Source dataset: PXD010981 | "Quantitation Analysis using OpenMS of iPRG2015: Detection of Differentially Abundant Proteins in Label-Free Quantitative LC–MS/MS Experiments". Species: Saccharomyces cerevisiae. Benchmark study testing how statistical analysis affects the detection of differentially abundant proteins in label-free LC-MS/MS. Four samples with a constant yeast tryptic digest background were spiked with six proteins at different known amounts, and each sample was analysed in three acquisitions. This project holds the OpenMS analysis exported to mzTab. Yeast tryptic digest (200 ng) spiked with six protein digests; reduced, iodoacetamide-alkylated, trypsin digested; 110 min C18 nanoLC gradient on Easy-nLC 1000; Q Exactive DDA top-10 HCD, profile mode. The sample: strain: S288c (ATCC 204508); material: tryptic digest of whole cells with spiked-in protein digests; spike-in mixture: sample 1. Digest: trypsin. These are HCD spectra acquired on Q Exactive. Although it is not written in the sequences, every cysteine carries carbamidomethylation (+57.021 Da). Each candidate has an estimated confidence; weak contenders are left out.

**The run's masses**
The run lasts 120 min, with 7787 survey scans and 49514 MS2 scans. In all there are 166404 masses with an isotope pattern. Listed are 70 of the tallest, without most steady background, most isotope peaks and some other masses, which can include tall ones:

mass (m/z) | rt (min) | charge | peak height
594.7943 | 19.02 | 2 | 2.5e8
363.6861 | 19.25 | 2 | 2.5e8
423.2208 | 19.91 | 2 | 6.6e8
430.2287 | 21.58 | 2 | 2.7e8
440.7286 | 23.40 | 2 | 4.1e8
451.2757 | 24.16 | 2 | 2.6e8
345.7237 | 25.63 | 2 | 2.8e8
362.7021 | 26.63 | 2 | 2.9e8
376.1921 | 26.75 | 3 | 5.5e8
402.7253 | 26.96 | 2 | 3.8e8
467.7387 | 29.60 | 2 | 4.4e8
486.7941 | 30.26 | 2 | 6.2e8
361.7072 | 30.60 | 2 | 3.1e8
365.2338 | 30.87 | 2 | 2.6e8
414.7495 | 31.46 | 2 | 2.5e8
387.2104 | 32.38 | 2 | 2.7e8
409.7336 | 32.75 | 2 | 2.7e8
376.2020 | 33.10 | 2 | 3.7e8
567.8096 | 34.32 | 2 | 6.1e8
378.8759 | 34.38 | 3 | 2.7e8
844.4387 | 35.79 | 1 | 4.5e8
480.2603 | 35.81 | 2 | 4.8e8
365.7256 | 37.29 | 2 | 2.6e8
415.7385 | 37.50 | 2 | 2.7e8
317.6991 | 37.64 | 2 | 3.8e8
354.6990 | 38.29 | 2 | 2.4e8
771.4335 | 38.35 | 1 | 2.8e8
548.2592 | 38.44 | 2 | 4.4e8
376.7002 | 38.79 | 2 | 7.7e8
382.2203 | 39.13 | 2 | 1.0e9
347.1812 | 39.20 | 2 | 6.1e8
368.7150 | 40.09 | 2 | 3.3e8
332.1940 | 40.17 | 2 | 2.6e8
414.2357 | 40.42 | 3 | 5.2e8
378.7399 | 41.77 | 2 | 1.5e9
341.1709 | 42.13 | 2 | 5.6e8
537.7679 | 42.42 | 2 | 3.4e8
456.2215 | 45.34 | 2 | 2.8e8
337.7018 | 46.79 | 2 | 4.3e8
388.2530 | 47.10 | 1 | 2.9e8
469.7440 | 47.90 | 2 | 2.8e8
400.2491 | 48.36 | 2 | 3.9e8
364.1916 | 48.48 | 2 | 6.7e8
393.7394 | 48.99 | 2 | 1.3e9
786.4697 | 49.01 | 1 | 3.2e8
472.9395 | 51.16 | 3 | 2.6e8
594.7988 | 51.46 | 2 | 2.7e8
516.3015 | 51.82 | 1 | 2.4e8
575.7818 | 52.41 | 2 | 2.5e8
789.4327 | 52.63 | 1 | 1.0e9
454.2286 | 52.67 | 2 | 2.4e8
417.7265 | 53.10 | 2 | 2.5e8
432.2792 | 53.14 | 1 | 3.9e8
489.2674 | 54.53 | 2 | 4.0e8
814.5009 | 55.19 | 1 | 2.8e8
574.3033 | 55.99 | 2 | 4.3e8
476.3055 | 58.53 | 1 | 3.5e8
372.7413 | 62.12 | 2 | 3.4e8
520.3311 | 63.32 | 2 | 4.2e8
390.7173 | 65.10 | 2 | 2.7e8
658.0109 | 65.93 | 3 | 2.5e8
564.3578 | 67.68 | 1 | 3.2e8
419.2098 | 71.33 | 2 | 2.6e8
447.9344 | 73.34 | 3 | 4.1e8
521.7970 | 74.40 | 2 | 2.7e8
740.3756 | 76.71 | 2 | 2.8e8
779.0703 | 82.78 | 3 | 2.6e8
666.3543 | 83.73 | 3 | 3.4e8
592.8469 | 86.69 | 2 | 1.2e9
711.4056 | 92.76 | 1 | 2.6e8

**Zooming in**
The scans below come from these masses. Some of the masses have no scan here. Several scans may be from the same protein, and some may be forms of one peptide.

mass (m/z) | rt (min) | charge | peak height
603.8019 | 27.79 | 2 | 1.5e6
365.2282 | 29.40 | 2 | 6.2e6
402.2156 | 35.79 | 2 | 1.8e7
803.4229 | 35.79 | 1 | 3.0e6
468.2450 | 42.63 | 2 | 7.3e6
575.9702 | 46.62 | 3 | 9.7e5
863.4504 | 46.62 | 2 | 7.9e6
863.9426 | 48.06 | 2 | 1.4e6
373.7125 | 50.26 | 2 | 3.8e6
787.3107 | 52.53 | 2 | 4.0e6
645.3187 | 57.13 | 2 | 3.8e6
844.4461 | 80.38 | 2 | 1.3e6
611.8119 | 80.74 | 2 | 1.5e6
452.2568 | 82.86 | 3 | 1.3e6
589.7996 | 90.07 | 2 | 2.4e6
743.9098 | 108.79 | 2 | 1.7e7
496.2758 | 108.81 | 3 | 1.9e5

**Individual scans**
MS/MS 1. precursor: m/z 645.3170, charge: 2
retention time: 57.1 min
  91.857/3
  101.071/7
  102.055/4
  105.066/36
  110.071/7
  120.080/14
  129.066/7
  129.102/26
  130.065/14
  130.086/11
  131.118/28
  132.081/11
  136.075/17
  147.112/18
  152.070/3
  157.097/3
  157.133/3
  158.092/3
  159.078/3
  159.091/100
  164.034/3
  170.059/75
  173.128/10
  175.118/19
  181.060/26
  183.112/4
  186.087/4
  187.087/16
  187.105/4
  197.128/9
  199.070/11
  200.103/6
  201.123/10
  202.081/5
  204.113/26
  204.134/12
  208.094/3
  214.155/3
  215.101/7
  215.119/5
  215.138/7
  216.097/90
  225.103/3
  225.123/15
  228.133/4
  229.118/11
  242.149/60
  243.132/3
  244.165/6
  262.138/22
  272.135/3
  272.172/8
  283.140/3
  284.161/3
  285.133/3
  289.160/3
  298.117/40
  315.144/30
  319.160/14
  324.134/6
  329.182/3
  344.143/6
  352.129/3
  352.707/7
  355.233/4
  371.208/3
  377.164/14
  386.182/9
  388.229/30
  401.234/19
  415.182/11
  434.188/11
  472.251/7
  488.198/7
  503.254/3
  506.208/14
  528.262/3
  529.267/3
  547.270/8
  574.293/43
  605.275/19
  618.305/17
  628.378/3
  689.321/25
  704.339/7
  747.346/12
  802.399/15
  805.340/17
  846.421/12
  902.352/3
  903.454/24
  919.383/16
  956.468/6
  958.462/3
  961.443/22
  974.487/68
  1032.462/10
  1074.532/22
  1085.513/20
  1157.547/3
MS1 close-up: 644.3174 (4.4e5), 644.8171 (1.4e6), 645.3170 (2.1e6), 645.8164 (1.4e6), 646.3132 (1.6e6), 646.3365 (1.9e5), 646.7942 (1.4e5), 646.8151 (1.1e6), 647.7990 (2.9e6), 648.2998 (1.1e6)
Peak assignments: 147.112 = y1 +K, 204.134 = y2 +G, 319.160 = y3 +D, 434.188 = y4 +D, 547.270 = y5 +L, 618.305 = y6 +A, 747.346 = y7 +E, 846.421 = y8 +V, 961.443 = y9 +D, 1074.532 = y10 +I, 216.097 = b2 +SQ, 329.182 = b3 +I, 129.102 = y1-H2O, 130.086 = y1-NH3, 187.105 = y2-NH3, 529.267 = y5-H2O, 199.070 = b2-NH3, 101.071 = Imm-Q, 102.055 = Imm-E
Sequence: SQIDVEALDDGK (good)
Likely interfering peptide: WQATLDADVNR/2 at m/z 644.82, with 175.118 = y1, 289.160 = y2, 315.144 = b2, 386.182 = b3, 388.229 = y3, 503.254 = y4, 574.293 = y5, 689.321 = y6, 802.399 = y7, 903.454 = y8, 974.487 = y9

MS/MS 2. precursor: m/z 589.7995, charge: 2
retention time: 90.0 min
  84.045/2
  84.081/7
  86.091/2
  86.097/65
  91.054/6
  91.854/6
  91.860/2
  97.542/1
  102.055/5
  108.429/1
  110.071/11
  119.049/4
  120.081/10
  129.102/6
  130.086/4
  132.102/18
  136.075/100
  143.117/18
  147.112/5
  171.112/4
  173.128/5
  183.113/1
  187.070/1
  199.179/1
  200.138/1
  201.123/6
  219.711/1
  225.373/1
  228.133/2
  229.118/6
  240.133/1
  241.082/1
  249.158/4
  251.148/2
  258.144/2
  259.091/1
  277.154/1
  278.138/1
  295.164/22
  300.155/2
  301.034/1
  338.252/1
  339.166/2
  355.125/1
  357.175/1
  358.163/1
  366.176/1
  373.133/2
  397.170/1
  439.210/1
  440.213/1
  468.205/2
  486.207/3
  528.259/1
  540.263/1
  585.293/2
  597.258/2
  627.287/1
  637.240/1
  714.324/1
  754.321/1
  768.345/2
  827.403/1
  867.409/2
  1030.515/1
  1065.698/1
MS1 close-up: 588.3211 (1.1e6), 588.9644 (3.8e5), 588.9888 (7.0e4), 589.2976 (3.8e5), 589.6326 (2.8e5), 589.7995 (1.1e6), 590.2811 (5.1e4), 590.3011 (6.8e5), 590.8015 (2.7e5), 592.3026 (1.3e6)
Peak assignments: 132.102 = y1 +L, 295.164 = y2 +Y, 229.118 = b2 +VE, 358.163 = b3 +E, 585.293 = b5 +NL, 714.324 = b6 +E, 277.154 = y2-H2O, 754.321 = b7-NH3, 867.409 = b8-NH3, 201.123 = a2, 143.117 = internal GL-CO, 171.112 = internal GL, 187.070 = internal EG, 200.138 = internal NL-CO, 228.133 = internal NL, 241.082 = internal EE-H2O, 259.091 = internal EE, 300.155 = internal LEG, 339.166 = internal ENL-H2O, 355.125 = internal EEN-H2O, 357.175 = internal ENL, 373.133 = internal EEN, 84.045 = Imm-E-H2O, 86.097 = Imm-L/I, 102.055 = Imm-E, 136.075 = Imm-Y
Sequence: VEENLEGLYL (firm)

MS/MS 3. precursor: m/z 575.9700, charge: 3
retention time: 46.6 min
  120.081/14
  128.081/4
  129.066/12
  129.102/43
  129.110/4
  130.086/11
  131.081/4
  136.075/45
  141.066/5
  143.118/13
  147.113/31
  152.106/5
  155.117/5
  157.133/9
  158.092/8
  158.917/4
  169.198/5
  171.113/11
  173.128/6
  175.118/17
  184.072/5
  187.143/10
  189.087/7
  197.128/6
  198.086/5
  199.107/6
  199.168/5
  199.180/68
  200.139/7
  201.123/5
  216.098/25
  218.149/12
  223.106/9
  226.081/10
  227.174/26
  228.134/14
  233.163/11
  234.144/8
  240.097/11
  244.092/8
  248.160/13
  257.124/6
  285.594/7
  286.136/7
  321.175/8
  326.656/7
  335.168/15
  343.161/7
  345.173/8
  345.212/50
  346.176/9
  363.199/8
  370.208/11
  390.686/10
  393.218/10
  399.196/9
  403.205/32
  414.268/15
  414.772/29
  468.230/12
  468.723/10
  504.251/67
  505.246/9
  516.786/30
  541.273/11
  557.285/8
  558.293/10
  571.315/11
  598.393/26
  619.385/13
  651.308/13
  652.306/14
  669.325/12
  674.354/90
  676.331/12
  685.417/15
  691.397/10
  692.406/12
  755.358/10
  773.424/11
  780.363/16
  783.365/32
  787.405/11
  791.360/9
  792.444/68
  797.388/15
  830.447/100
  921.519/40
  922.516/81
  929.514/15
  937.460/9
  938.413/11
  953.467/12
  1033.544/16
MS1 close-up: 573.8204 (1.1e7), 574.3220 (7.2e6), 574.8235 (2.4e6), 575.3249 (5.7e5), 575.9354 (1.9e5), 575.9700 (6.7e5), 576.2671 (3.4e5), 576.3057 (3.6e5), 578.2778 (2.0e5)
Peak assignments: 175.118 = y1 +R, 403.205 = y4 +GNG, 504.251 = y5 +T, 674.354 = y7 +VA, 773.424 = y8 +V, 830.447 = y9 +G, 929.514 = y10 +V, 257.124 = b2 +QQ, 370.208 = b3 +L, 541.273 = b5 +GN, 669.325 = b6 +Q, 797.388 = b7 +Q, 158.092 = y1-NH3, 240.097 = b2-NH3, 652.306 = b6-NH3, 780.363 = b7-NH3
Sequence: QQLGNQQVGVVATGNGR (firm)

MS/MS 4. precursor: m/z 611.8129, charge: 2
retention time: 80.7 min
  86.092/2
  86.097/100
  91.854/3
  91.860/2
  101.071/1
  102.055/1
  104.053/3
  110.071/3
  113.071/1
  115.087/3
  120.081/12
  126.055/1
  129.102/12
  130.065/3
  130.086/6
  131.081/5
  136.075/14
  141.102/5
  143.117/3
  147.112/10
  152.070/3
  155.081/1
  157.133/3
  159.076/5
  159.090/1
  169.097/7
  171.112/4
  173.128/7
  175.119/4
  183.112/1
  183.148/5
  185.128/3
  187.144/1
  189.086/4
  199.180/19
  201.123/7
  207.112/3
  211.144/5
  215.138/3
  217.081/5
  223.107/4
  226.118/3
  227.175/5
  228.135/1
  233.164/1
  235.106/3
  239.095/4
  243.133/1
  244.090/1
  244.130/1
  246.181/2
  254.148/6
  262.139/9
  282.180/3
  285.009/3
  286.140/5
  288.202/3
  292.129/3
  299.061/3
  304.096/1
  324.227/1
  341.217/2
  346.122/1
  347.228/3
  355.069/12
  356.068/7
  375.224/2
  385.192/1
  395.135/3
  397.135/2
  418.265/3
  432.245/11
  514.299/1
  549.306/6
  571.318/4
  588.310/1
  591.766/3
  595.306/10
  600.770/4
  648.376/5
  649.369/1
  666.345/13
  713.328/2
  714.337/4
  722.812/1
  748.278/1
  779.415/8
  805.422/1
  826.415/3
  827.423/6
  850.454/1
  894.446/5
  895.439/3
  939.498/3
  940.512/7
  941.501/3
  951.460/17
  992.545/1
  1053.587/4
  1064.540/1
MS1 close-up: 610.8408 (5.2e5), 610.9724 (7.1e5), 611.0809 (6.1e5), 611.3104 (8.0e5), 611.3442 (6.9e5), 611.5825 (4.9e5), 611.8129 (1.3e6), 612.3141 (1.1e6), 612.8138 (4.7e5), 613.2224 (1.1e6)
Peak assignments: 147.112 = y1 +K, 246.181 = y2 +V, 347.228 = y3 +T, 418.265 = y4 +A, 549.306 = y5 +M, 648.376 = y6 +V, 779.415 = y7 +M, 894.446 = y8 +D, 951.460 = y9 +G, 1064.540 = y10 +L, 159.076 = b2 +AS, 129.102 = y1-H2O, 130.086 = y1-NH3, 254.148 = b3-H2O, 131.081 = a2, 286.140 = internal LGD, 304.096 = internal GDM, 86.097 = Imm-L/I, 104.053 = Imm-M
Sequence: ASLGDMVMATVK (firm)

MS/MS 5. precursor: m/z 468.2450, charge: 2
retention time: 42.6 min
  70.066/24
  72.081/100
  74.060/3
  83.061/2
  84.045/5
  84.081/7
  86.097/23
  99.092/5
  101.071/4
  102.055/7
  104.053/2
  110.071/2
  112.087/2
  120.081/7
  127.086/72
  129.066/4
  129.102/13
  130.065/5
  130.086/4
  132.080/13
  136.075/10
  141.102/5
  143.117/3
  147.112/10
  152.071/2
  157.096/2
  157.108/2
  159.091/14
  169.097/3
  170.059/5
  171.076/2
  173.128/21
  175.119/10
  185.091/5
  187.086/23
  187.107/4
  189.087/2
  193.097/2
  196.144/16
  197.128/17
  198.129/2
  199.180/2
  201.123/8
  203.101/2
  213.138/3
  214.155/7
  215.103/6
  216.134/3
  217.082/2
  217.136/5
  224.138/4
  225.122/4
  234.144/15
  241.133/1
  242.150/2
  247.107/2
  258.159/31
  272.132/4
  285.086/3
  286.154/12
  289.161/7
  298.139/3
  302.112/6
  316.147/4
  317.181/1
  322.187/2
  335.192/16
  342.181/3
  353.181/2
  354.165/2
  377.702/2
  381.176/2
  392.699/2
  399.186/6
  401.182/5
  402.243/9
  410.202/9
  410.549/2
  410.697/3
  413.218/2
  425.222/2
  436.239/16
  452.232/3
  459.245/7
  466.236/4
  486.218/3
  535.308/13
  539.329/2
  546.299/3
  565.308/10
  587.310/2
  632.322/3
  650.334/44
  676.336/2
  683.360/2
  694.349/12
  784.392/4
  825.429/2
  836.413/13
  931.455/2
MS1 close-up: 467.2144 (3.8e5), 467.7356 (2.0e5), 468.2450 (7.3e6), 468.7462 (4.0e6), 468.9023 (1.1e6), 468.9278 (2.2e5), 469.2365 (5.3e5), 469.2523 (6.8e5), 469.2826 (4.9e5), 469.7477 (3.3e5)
Peak assignments: 147.112 = y1 +K, 234.144 = y2 +S, 335.192 = y3 +T, 436.239 = y4 +T, 535.308 = y5 +V, 650.334 = y6 +D, 836.413 = y7 +W, 286.154 = b2 +VW, 401.182 = b3 +D, 129.102 = y1-H2O, 130.086 = y1-NH3, 216.134 = y2-H2O, 317.181 = y3-H2O, 632.322 = y6-H2O, 258.159 = a2, 72.081 = Imm-V, 74.060 = Imm-T, 84.081 = Imm-K-NH3, 159.091 = Imm-W
Sequence: VWDVTTSK (firm)

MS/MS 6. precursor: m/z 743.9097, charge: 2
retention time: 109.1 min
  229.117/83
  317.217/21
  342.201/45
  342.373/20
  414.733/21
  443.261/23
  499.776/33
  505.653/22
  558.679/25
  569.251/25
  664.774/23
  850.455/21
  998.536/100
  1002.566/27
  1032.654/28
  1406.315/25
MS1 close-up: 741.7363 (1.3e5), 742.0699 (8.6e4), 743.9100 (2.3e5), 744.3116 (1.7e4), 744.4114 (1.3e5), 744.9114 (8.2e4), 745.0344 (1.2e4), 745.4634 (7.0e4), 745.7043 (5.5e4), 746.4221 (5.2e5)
Peak assignments: 317.217 = y3 +LGK, 499.776 = y9 2+, 229.117 = b2 +LD, 342.201 = b3 +L, 569.251 = internal PEDLN
Sequence: LDLFPEDLNILGK (good)

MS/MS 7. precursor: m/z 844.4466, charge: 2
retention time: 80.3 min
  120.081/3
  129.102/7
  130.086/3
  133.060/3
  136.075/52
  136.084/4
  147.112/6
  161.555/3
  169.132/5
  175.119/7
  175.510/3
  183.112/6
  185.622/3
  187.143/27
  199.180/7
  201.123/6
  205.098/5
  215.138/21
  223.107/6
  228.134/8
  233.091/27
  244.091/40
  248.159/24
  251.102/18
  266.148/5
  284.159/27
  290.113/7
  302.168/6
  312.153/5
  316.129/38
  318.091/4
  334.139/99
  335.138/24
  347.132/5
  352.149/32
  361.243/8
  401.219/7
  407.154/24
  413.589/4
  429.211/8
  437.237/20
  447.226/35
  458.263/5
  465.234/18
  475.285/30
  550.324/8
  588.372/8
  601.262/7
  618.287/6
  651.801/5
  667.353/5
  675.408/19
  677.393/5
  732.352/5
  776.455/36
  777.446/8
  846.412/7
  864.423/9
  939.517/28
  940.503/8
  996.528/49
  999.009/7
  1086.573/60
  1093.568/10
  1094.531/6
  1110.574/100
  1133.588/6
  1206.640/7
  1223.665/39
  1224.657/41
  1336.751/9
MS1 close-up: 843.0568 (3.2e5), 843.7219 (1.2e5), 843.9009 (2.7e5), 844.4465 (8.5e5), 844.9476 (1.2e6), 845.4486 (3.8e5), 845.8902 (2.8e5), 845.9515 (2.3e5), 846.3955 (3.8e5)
Peak assignments: 147.112 = y1 +K, 248.159 = y2 +T, 361.243 = y3 +I, 475.285 = y4 +N, 588.372 = y5 +L, 675.408 = y6 +S, 776.455 = y7 +T, 939.517 = y8 +Y, 996.528 = y9 +G, 1110.574 = y10 +N, 1223.665 = y11 +I, 1336.751 = y12 +L, 251.102 = b2 +YS, 352.149 = b3 +T, 465.234 = b4 +L, 129.102 = y1-H2O, 130.086 = y1-NH3, 458.263 = y4-NH3, 1206.640 = y11-NH3, 233.091 = b2-H2O, 334.139 = b3-H2O, 447.226 = b4-H2O, 732.352 = b7-NH3, 223.107 = a2, 437.237 = a4, 183.112 = internal SL-H2O, 187.143 = internal TL-CO, 201.123 = internal SL, 215.138 = internal TL, 228.134 = internal IN, 284.159 = internal STL-H2O, 302.168 = internal STL, 136.075 = Imm-Y
Sequence: YSTLINGYTSLNITK (firm)

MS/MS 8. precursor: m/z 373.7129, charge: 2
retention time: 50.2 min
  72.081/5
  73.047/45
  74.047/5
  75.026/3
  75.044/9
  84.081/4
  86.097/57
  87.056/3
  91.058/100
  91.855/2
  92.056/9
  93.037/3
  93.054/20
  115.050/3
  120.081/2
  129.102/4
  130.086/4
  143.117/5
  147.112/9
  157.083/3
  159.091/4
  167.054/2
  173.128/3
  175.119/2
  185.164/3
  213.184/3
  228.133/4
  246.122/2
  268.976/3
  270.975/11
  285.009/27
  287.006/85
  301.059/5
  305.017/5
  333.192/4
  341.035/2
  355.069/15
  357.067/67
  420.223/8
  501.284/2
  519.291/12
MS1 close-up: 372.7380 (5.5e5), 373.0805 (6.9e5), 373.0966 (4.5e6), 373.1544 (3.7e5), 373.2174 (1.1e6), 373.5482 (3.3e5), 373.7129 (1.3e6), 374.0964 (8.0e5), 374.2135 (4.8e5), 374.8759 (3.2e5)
Peak assignments: 147.112 = y1 +K, 333.192 = y2 +W, 420.223 = y3 +S, 519.291 = y4 +V, 115.050 = b2 +GG, 228.133 = b3 +I, 129.102 = y1-H2O, 130.086 = y1-NH3, 501.284 = y4-H2O, 87.056 = a2, 72.081 = Imm-V, 84.081 = Imm-K-NH3, 86.097 = Imm-L/I, 159.091 = Imm-W
Sequence: GGIVSWK (firm)

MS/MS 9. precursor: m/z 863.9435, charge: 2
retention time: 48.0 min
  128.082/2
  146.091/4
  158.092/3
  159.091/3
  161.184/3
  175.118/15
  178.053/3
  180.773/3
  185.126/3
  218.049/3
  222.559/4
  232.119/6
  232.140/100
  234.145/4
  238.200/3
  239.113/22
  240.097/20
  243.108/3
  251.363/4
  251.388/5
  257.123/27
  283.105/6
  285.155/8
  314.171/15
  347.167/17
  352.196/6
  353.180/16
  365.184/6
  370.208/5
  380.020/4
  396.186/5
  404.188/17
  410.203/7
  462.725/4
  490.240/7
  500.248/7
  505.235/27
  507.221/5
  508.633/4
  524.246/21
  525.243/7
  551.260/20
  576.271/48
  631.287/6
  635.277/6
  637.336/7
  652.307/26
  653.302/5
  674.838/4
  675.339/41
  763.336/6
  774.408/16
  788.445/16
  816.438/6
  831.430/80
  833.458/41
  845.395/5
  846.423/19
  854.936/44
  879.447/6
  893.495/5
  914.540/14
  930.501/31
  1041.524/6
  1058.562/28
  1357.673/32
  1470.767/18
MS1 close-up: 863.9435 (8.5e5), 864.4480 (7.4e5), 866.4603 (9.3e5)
Compared with scan 3, the neutral mass is about 0.98 Da heavier. The peaks in common include scan 3's b2, b3 and y1. Moved by the same mass: that scan's y4 to 404.188, y5 to 505.235, y7 to 675.339, y8 to 774.408, y9 to 831.430.
Peak assignments: 175.118 = y1 +R, 232.140 = y2 +G, 347.167 = y3 +N(deam), 404.188 = y4 +G, 505.235 = y5 +T, 576.271 = y6 +A, 675.339 = y7 +V, 774.408 = y8 +V, 831.430 = y9 +G, 930.501 = y10 +V, 1058.562 = y11 +Q, 1357.673 = y14 +GNQ, 1470.767 = y15 +L, 257.123 = b2 +QQ, 370.208 = b3 +L, 158.092 = y1-NH3, 1041.524 = y11-NH3, 239.113 = b2-H2O, 240.097 = b2-NH3, 352.196 = b3-H2O, 353.180 = b3-NH3, 410.203 = b4-NH3, 524.246 = b5-NH3, 652.307 = b6-NH3, 854.936 = prec-H2O 2+, 243.108 = internal NQ, 285.155 = internal LGN
Sequence: QQLGNQQVGVVATGN(deam)GR (firm)

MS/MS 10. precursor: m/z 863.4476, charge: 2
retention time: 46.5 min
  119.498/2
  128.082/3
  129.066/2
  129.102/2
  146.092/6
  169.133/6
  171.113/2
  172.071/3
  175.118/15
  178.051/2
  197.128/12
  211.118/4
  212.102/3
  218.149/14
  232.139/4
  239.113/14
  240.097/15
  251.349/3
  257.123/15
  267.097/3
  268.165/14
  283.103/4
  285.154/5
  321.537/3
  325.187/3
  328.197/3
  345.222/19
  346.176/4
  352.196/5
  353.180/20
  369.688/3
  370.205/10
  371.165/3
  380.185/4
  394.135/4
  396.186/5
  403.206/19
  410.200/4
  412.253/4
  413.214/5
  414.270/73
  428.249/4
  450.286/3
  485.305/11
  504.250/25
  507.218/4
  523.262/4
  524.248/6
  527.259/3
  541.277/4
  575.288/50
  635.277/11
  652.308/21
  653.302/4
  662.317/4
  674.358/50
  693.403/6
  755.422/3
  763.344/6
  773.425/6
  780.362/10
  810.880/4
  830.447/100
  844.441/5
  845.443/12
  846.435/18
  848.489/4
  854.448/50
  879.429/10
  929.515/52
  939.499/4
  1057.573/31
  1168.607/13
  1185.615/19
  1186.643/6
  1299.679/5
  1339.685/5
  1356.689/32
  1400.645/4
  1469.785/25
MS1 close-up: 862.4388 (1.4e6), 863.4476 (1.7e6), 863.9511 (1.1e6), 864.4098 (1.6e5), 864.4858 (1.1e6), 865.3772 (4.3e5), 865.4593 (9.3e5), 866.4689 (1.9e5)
The same neutral mass as scan 3, at another charge and at about the same time. Shared peaks include scan 3's b5, y1, y4, y5, y7, y8, y9 and y10.
Peak assignments: 175.118 = y1 +R, 232.139 = y2 +G, 403.206 = y4 +GN, 504.250 = y5 +T, 575.288 = y6 +A, 674.358 = y7 +V, 773.425 = y8 +V, 830.447 = y9 +G, 929.515 = y10 +V, 1057.573 = y11 +Q, 1185.615 = y12 +Q, 1299.679 = y13 +N, 1356.689 = y14 +G, 1469.785 = y15 +L, 257.123 = b2 +QQ, 370.205 = b3 +L, 541.277 = b5 +GN, 755.422 = y8-H2O, 1168.607 = y12-NH3, 1339.685 = y14-NH3, 239.113 = b2-H2O, 240.097 = b2-NH3, 352.196 = b3-H2O, 353.180 = b3-NH3, 410.200 = b4-NH3, 523.262 = b5-H2O, 524.248 = b5-NH3, 652.308 = b6-NH3, 780.362 = b7-NH3, 879.429 = b8-NH3, 854.448 = prec-H2O 2+, 171.113 = internal LG, 172.071 = internal GN, 285.154 = internal LGN, 371.165 = internal NQQ, 413.214 = internal QLGN
Sequence: QQLGNQQVGVVATGNGR (firm)

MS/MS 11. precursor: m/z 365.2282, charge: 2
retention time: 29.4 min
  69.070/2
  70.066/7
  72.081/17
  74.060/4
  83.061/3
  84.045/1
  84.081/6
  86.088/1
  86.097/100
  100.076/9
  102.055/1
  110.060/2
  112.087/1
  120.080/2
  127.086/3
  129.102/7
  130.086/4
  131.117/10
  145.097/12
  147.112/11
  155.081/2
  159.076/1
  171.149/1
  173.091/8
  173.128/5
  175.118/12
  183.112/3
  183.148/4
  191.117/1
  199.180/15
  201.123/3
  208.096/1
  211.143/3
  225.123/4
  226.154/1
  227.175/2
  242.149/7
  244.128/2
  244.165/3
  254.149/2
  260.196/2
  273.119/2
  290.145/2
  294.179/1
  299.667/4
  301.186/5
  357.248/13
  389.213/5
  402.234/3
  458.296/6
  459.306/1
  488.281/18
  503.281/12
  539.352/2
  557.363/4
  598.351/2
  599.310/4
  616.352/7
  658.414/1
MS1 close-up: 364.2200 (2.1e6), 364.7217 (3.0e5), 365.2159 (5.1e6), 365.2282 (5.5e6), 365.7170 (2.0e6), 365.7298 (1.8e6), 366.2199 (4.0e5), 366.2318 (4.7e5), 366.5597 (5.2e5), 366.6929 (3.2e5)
Peak assignments: 147.112 = y1 +K, 260.196 = y2 +I, 357.248 = y3 +P, 458.296 = y4 +T, 557.363 = y5 +V, 658.414 = y6 +T, 173.091 = b2 +AT, 129.102 = y1-H2O, 130.086 = y1-NH3, 539.352 = y5-H2O, 155.081 = b2-H2O, 254.149 = b3-H2O, 145.097 = a2, 244.165 = a3, 173.128 = internal TV-CO, 183.112 = internal TV-H2O, 183.148 = internal PI-CO, 201.123 = internal TV, 211.143 = internal PI, 70.066 = Imm-P, 72.081 = Imm-V, 74.060 = Imm-T, 84.081 = Imm-K-NH3, 86.097 = Imm-L/I
Sequence: ATVTPIK (firm)

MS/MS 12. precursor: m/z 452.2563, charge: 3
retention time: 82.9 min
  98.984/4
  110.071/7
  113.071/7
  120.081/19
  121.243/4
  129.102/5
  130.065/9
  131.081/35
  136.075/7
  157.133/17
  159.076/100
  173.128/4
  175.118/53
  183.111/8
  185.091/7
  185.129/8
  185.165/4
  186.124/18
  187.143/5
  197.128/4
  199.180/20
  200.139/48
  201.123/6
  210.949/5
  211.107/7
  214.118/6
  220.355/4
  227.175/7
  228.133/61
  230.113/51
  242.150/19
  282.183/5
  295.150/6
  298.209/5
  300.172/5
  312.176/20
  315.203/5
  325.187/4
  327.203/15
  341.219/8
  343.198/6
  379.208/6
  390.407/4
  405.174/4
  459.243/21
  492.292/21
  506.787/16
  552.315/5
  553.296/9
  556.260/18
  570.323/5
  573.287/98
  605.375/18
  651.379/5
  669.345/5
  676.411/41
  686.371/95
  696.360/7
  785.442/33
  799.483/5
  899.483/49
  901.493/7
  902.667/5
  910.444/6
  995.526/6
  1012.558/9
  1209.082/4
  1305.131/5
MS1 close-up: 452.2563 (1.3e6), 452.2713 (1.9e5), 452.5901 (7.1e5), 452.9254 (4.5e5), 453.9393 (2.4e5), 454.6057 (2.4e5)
Peak assignments: 175.118 = y1 +R, 312.176 = y2 +H, 459.243 = y3 +F, 573.287 = y4 +N, 686.371 = y5 +L, 785.442 = y6 +V, 899.483 = y7 +N, 1012.558 = y8 +L, 506.787 = y8 2+, 159.076 = b2 +TG, 230.113 = b3 +A, 343.198 = b4 +L, 570.323 = b6 +LN, 295.150 = y2-NH3, 556.260 = y4-NH3, 669.345 = y5-NH3, 325.187 = b4-H2O, 552.315 = b6-H2O, 553.296 = b6-NH3, 651.379 = b7-H2O, 131.081 = a2, 315.203 = a4, 157.133 = internal AL-CO, 185.129 = internal AL, 186.124 = internal NV-CO, 199.180 = internal LL-CO, 200.139 = internal LN-CO, 214.118 = internal NV, 227.175 = internal LL, 228.133 = internal LN, 242.150 = internal GAL, 298.209 = internal ALL, 327.203 = internal LNV, 341.219 = internal LLN, 110.071 = Imm-H, 120.081 = Imm-F
Sequence: TGALLNVLNFHR (firm)

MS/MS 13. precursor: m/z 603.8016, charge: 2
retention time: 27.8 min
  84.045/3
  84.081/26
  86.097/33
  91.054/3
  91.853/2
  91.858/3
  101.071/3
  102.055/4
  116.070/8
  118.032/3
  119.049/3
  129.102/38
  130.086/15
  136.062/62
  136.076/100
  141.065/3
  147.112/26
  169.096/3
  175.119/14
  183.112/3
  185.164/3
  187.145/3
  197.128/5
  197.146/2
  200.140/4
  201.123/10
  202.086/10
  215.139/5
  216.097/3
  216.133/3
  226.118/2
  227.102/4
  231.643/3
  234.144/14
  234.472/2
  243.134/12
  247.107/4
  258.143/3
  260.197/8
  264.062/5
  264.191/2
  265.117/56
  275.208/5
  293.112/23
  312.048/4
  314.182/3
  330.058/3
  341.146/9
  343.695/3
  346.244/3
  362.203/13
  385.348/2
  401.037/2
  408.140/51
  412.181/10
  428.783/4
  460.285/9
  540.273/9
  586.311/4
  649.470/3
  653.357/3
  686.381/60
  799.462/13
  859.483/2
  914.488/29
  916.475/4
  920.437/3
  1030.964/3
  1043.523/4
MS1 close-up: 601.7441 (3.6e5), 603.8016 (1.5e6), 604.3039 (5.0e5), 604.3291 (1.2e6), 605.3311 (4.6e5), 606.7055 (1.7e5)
Peak assignments: 147.112 = y1 +K, 275.208 = y2 +K, 346.244 = y3 +A, 460.285 = y4 +N, 686.381 = y6 +PE, 343.695 = y6 2+, 799.462 = y7 +L, 914.488 = y8 +D, 1043.523 = y9 +E, 293.112 = b2 +YE, 408.140 = b3 +D, 129.102 = y1-H2O, 130.086 = y1-NH3, 265.117 = a2, 200.140 = internal AK, 227.102 = internal PE, 314.182 = internal NAK, 341.146 = internal PEN, 412.181 = internal PENA, 540.273 = internal PENAK, 84.045 = Imm-E-H2O, 84.081 = Imm-K-NH3, 86.097 = Imm-L/I, 102.055 = Imm-E, 136.076 = Imm-Y
Sequence: YEDLPENAKK (firm)

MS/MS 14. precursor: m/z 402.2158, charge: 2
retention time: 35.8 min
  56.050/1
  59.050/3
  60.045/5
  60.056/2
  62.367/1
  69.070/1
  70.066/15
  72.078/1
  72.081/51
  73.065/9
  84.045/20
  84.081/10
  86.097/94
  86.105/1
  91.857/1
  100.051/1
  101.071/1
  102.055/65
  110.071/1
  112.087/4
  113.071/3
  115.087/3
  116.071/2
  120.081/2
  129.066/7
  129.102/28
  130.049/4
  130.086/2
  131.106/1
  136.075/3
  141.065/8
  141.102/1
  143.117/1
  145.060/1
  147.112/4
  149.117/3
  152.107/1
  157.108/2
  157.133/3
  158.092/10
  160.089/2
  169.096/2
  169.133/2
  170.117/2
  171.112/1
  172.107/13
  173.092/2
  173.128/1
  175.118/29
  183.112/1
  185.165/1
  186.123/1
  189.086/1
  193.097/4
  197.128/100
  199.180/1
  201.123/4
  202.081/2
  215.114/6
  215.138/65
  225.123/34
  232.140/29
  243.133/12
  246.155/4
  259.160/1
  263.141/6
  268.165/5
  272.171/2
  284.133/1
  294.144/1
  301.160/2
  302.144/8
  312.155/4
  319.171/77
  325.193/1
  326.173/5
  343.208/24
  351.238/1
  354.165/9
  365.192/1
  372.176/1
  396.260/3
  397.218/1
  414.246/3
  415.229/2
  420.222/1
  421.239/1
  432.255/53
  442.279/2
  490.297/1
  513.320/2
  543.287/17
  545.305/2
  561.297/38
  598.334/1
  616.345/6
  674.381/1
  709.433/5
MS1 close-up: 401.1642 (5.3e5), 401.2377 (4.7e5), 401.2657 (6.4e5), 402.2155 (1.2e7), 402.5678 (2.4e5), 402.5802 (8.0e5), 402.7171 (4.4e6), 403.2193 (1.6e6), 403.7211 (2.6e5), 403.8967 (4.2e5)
Peak assignments: 175.118 = y1 +R, 232.140 = y2 +G, 319.171 = y3 +S, 432.255 = y4 +L, 561.297 = y5 +E, 674.381 = y6 +L, 243.133 = b2 +EL, 372.176 = b3 +E, 157.108 = y1-H2O, 158.092 = y1-NH3, 215.114 = y2-NH3, 301.160 = y3-H2O, 302.144 = y3-NH3, 414.246 = y4-H2O, 415.229 = y4-NH3, 543.287 = y5-H2O, 225.123 = b2-H2O, 354.165 = b3-H2O, 102.055 = a1, 215.138 = a2, 145.060 = internal SG, 173.128 = internal LS-CO, 183.112 = internal LS-H2O, 201.123 = internal LS, 60.045 = Imm-S, 84.045 = Imm-E-H2O, 86.097 = Imm-L/I, 112.087 = Imm-R-NH3
Sequence: ELELSGR (firm)

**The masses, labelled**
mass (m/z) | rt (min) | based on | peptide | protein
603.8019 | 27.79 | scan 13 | YEDLPENAKK | ADE12
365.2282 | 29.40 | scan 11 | ATVTPIK | PDX1
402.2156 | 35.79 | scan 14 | ELELSGR | ADE12
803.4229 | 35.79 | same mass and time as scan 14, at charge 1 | ELELSGR | ADE12
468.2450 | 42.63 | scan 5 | VWDVTTSK | AIP1
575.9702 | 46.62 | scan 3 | QQLGNQQVGVVATGNGR | AIP1
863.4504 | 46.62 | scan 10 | QQLGNQQVGVVATGNGR | AIP1
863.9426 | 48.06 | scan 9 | QQLGNQQVGVVATGN(deam)GR | AIP1
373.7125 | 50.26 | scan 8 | GGIVSWK | PDX1
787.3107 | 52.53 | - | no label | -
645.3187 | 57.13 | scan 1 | SQIDVEALDDGK | PDX1
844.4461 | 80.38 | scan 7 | YSTLINGYTSLNITK | ADE12
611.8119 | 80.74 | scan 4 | ASLGDMVMATVK | RPL23A
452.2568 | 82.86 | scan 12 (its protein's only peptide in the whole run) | TGALLNVLNFHR | SIF2 (rests on one peptide)
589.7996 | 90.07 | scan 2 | VEENLEGLYL | RPT2
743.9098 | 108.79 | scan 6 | LDLFPEDLNILGK | ADE12
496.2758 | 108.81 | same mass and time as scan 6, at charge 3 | LDLFPEDLNILGK | ADE12

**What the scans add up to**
- Scans 1, 8 and 11: 3 peptides of Pyruvate dehydrogenase complex protein X component, mitochondrial (PDX1, P16451). These scans cover residues 47-53, 74-85 and 151-157 of its 410 residues.
- Scans 3, 5, 9 and 10: 2 peptides of Actin-interacting protein 1 (AIP1, P46680). These scans cover residues 278-285 and 295-311 of its 615 residues.
- Scans 6, 7, 13 and 14: 4 peptides of Adenylosuccinate synthetase (ADE12, P80210). These scans cover residues 118-124, 323-337, 360-372 and 393-402 of its 433 residues.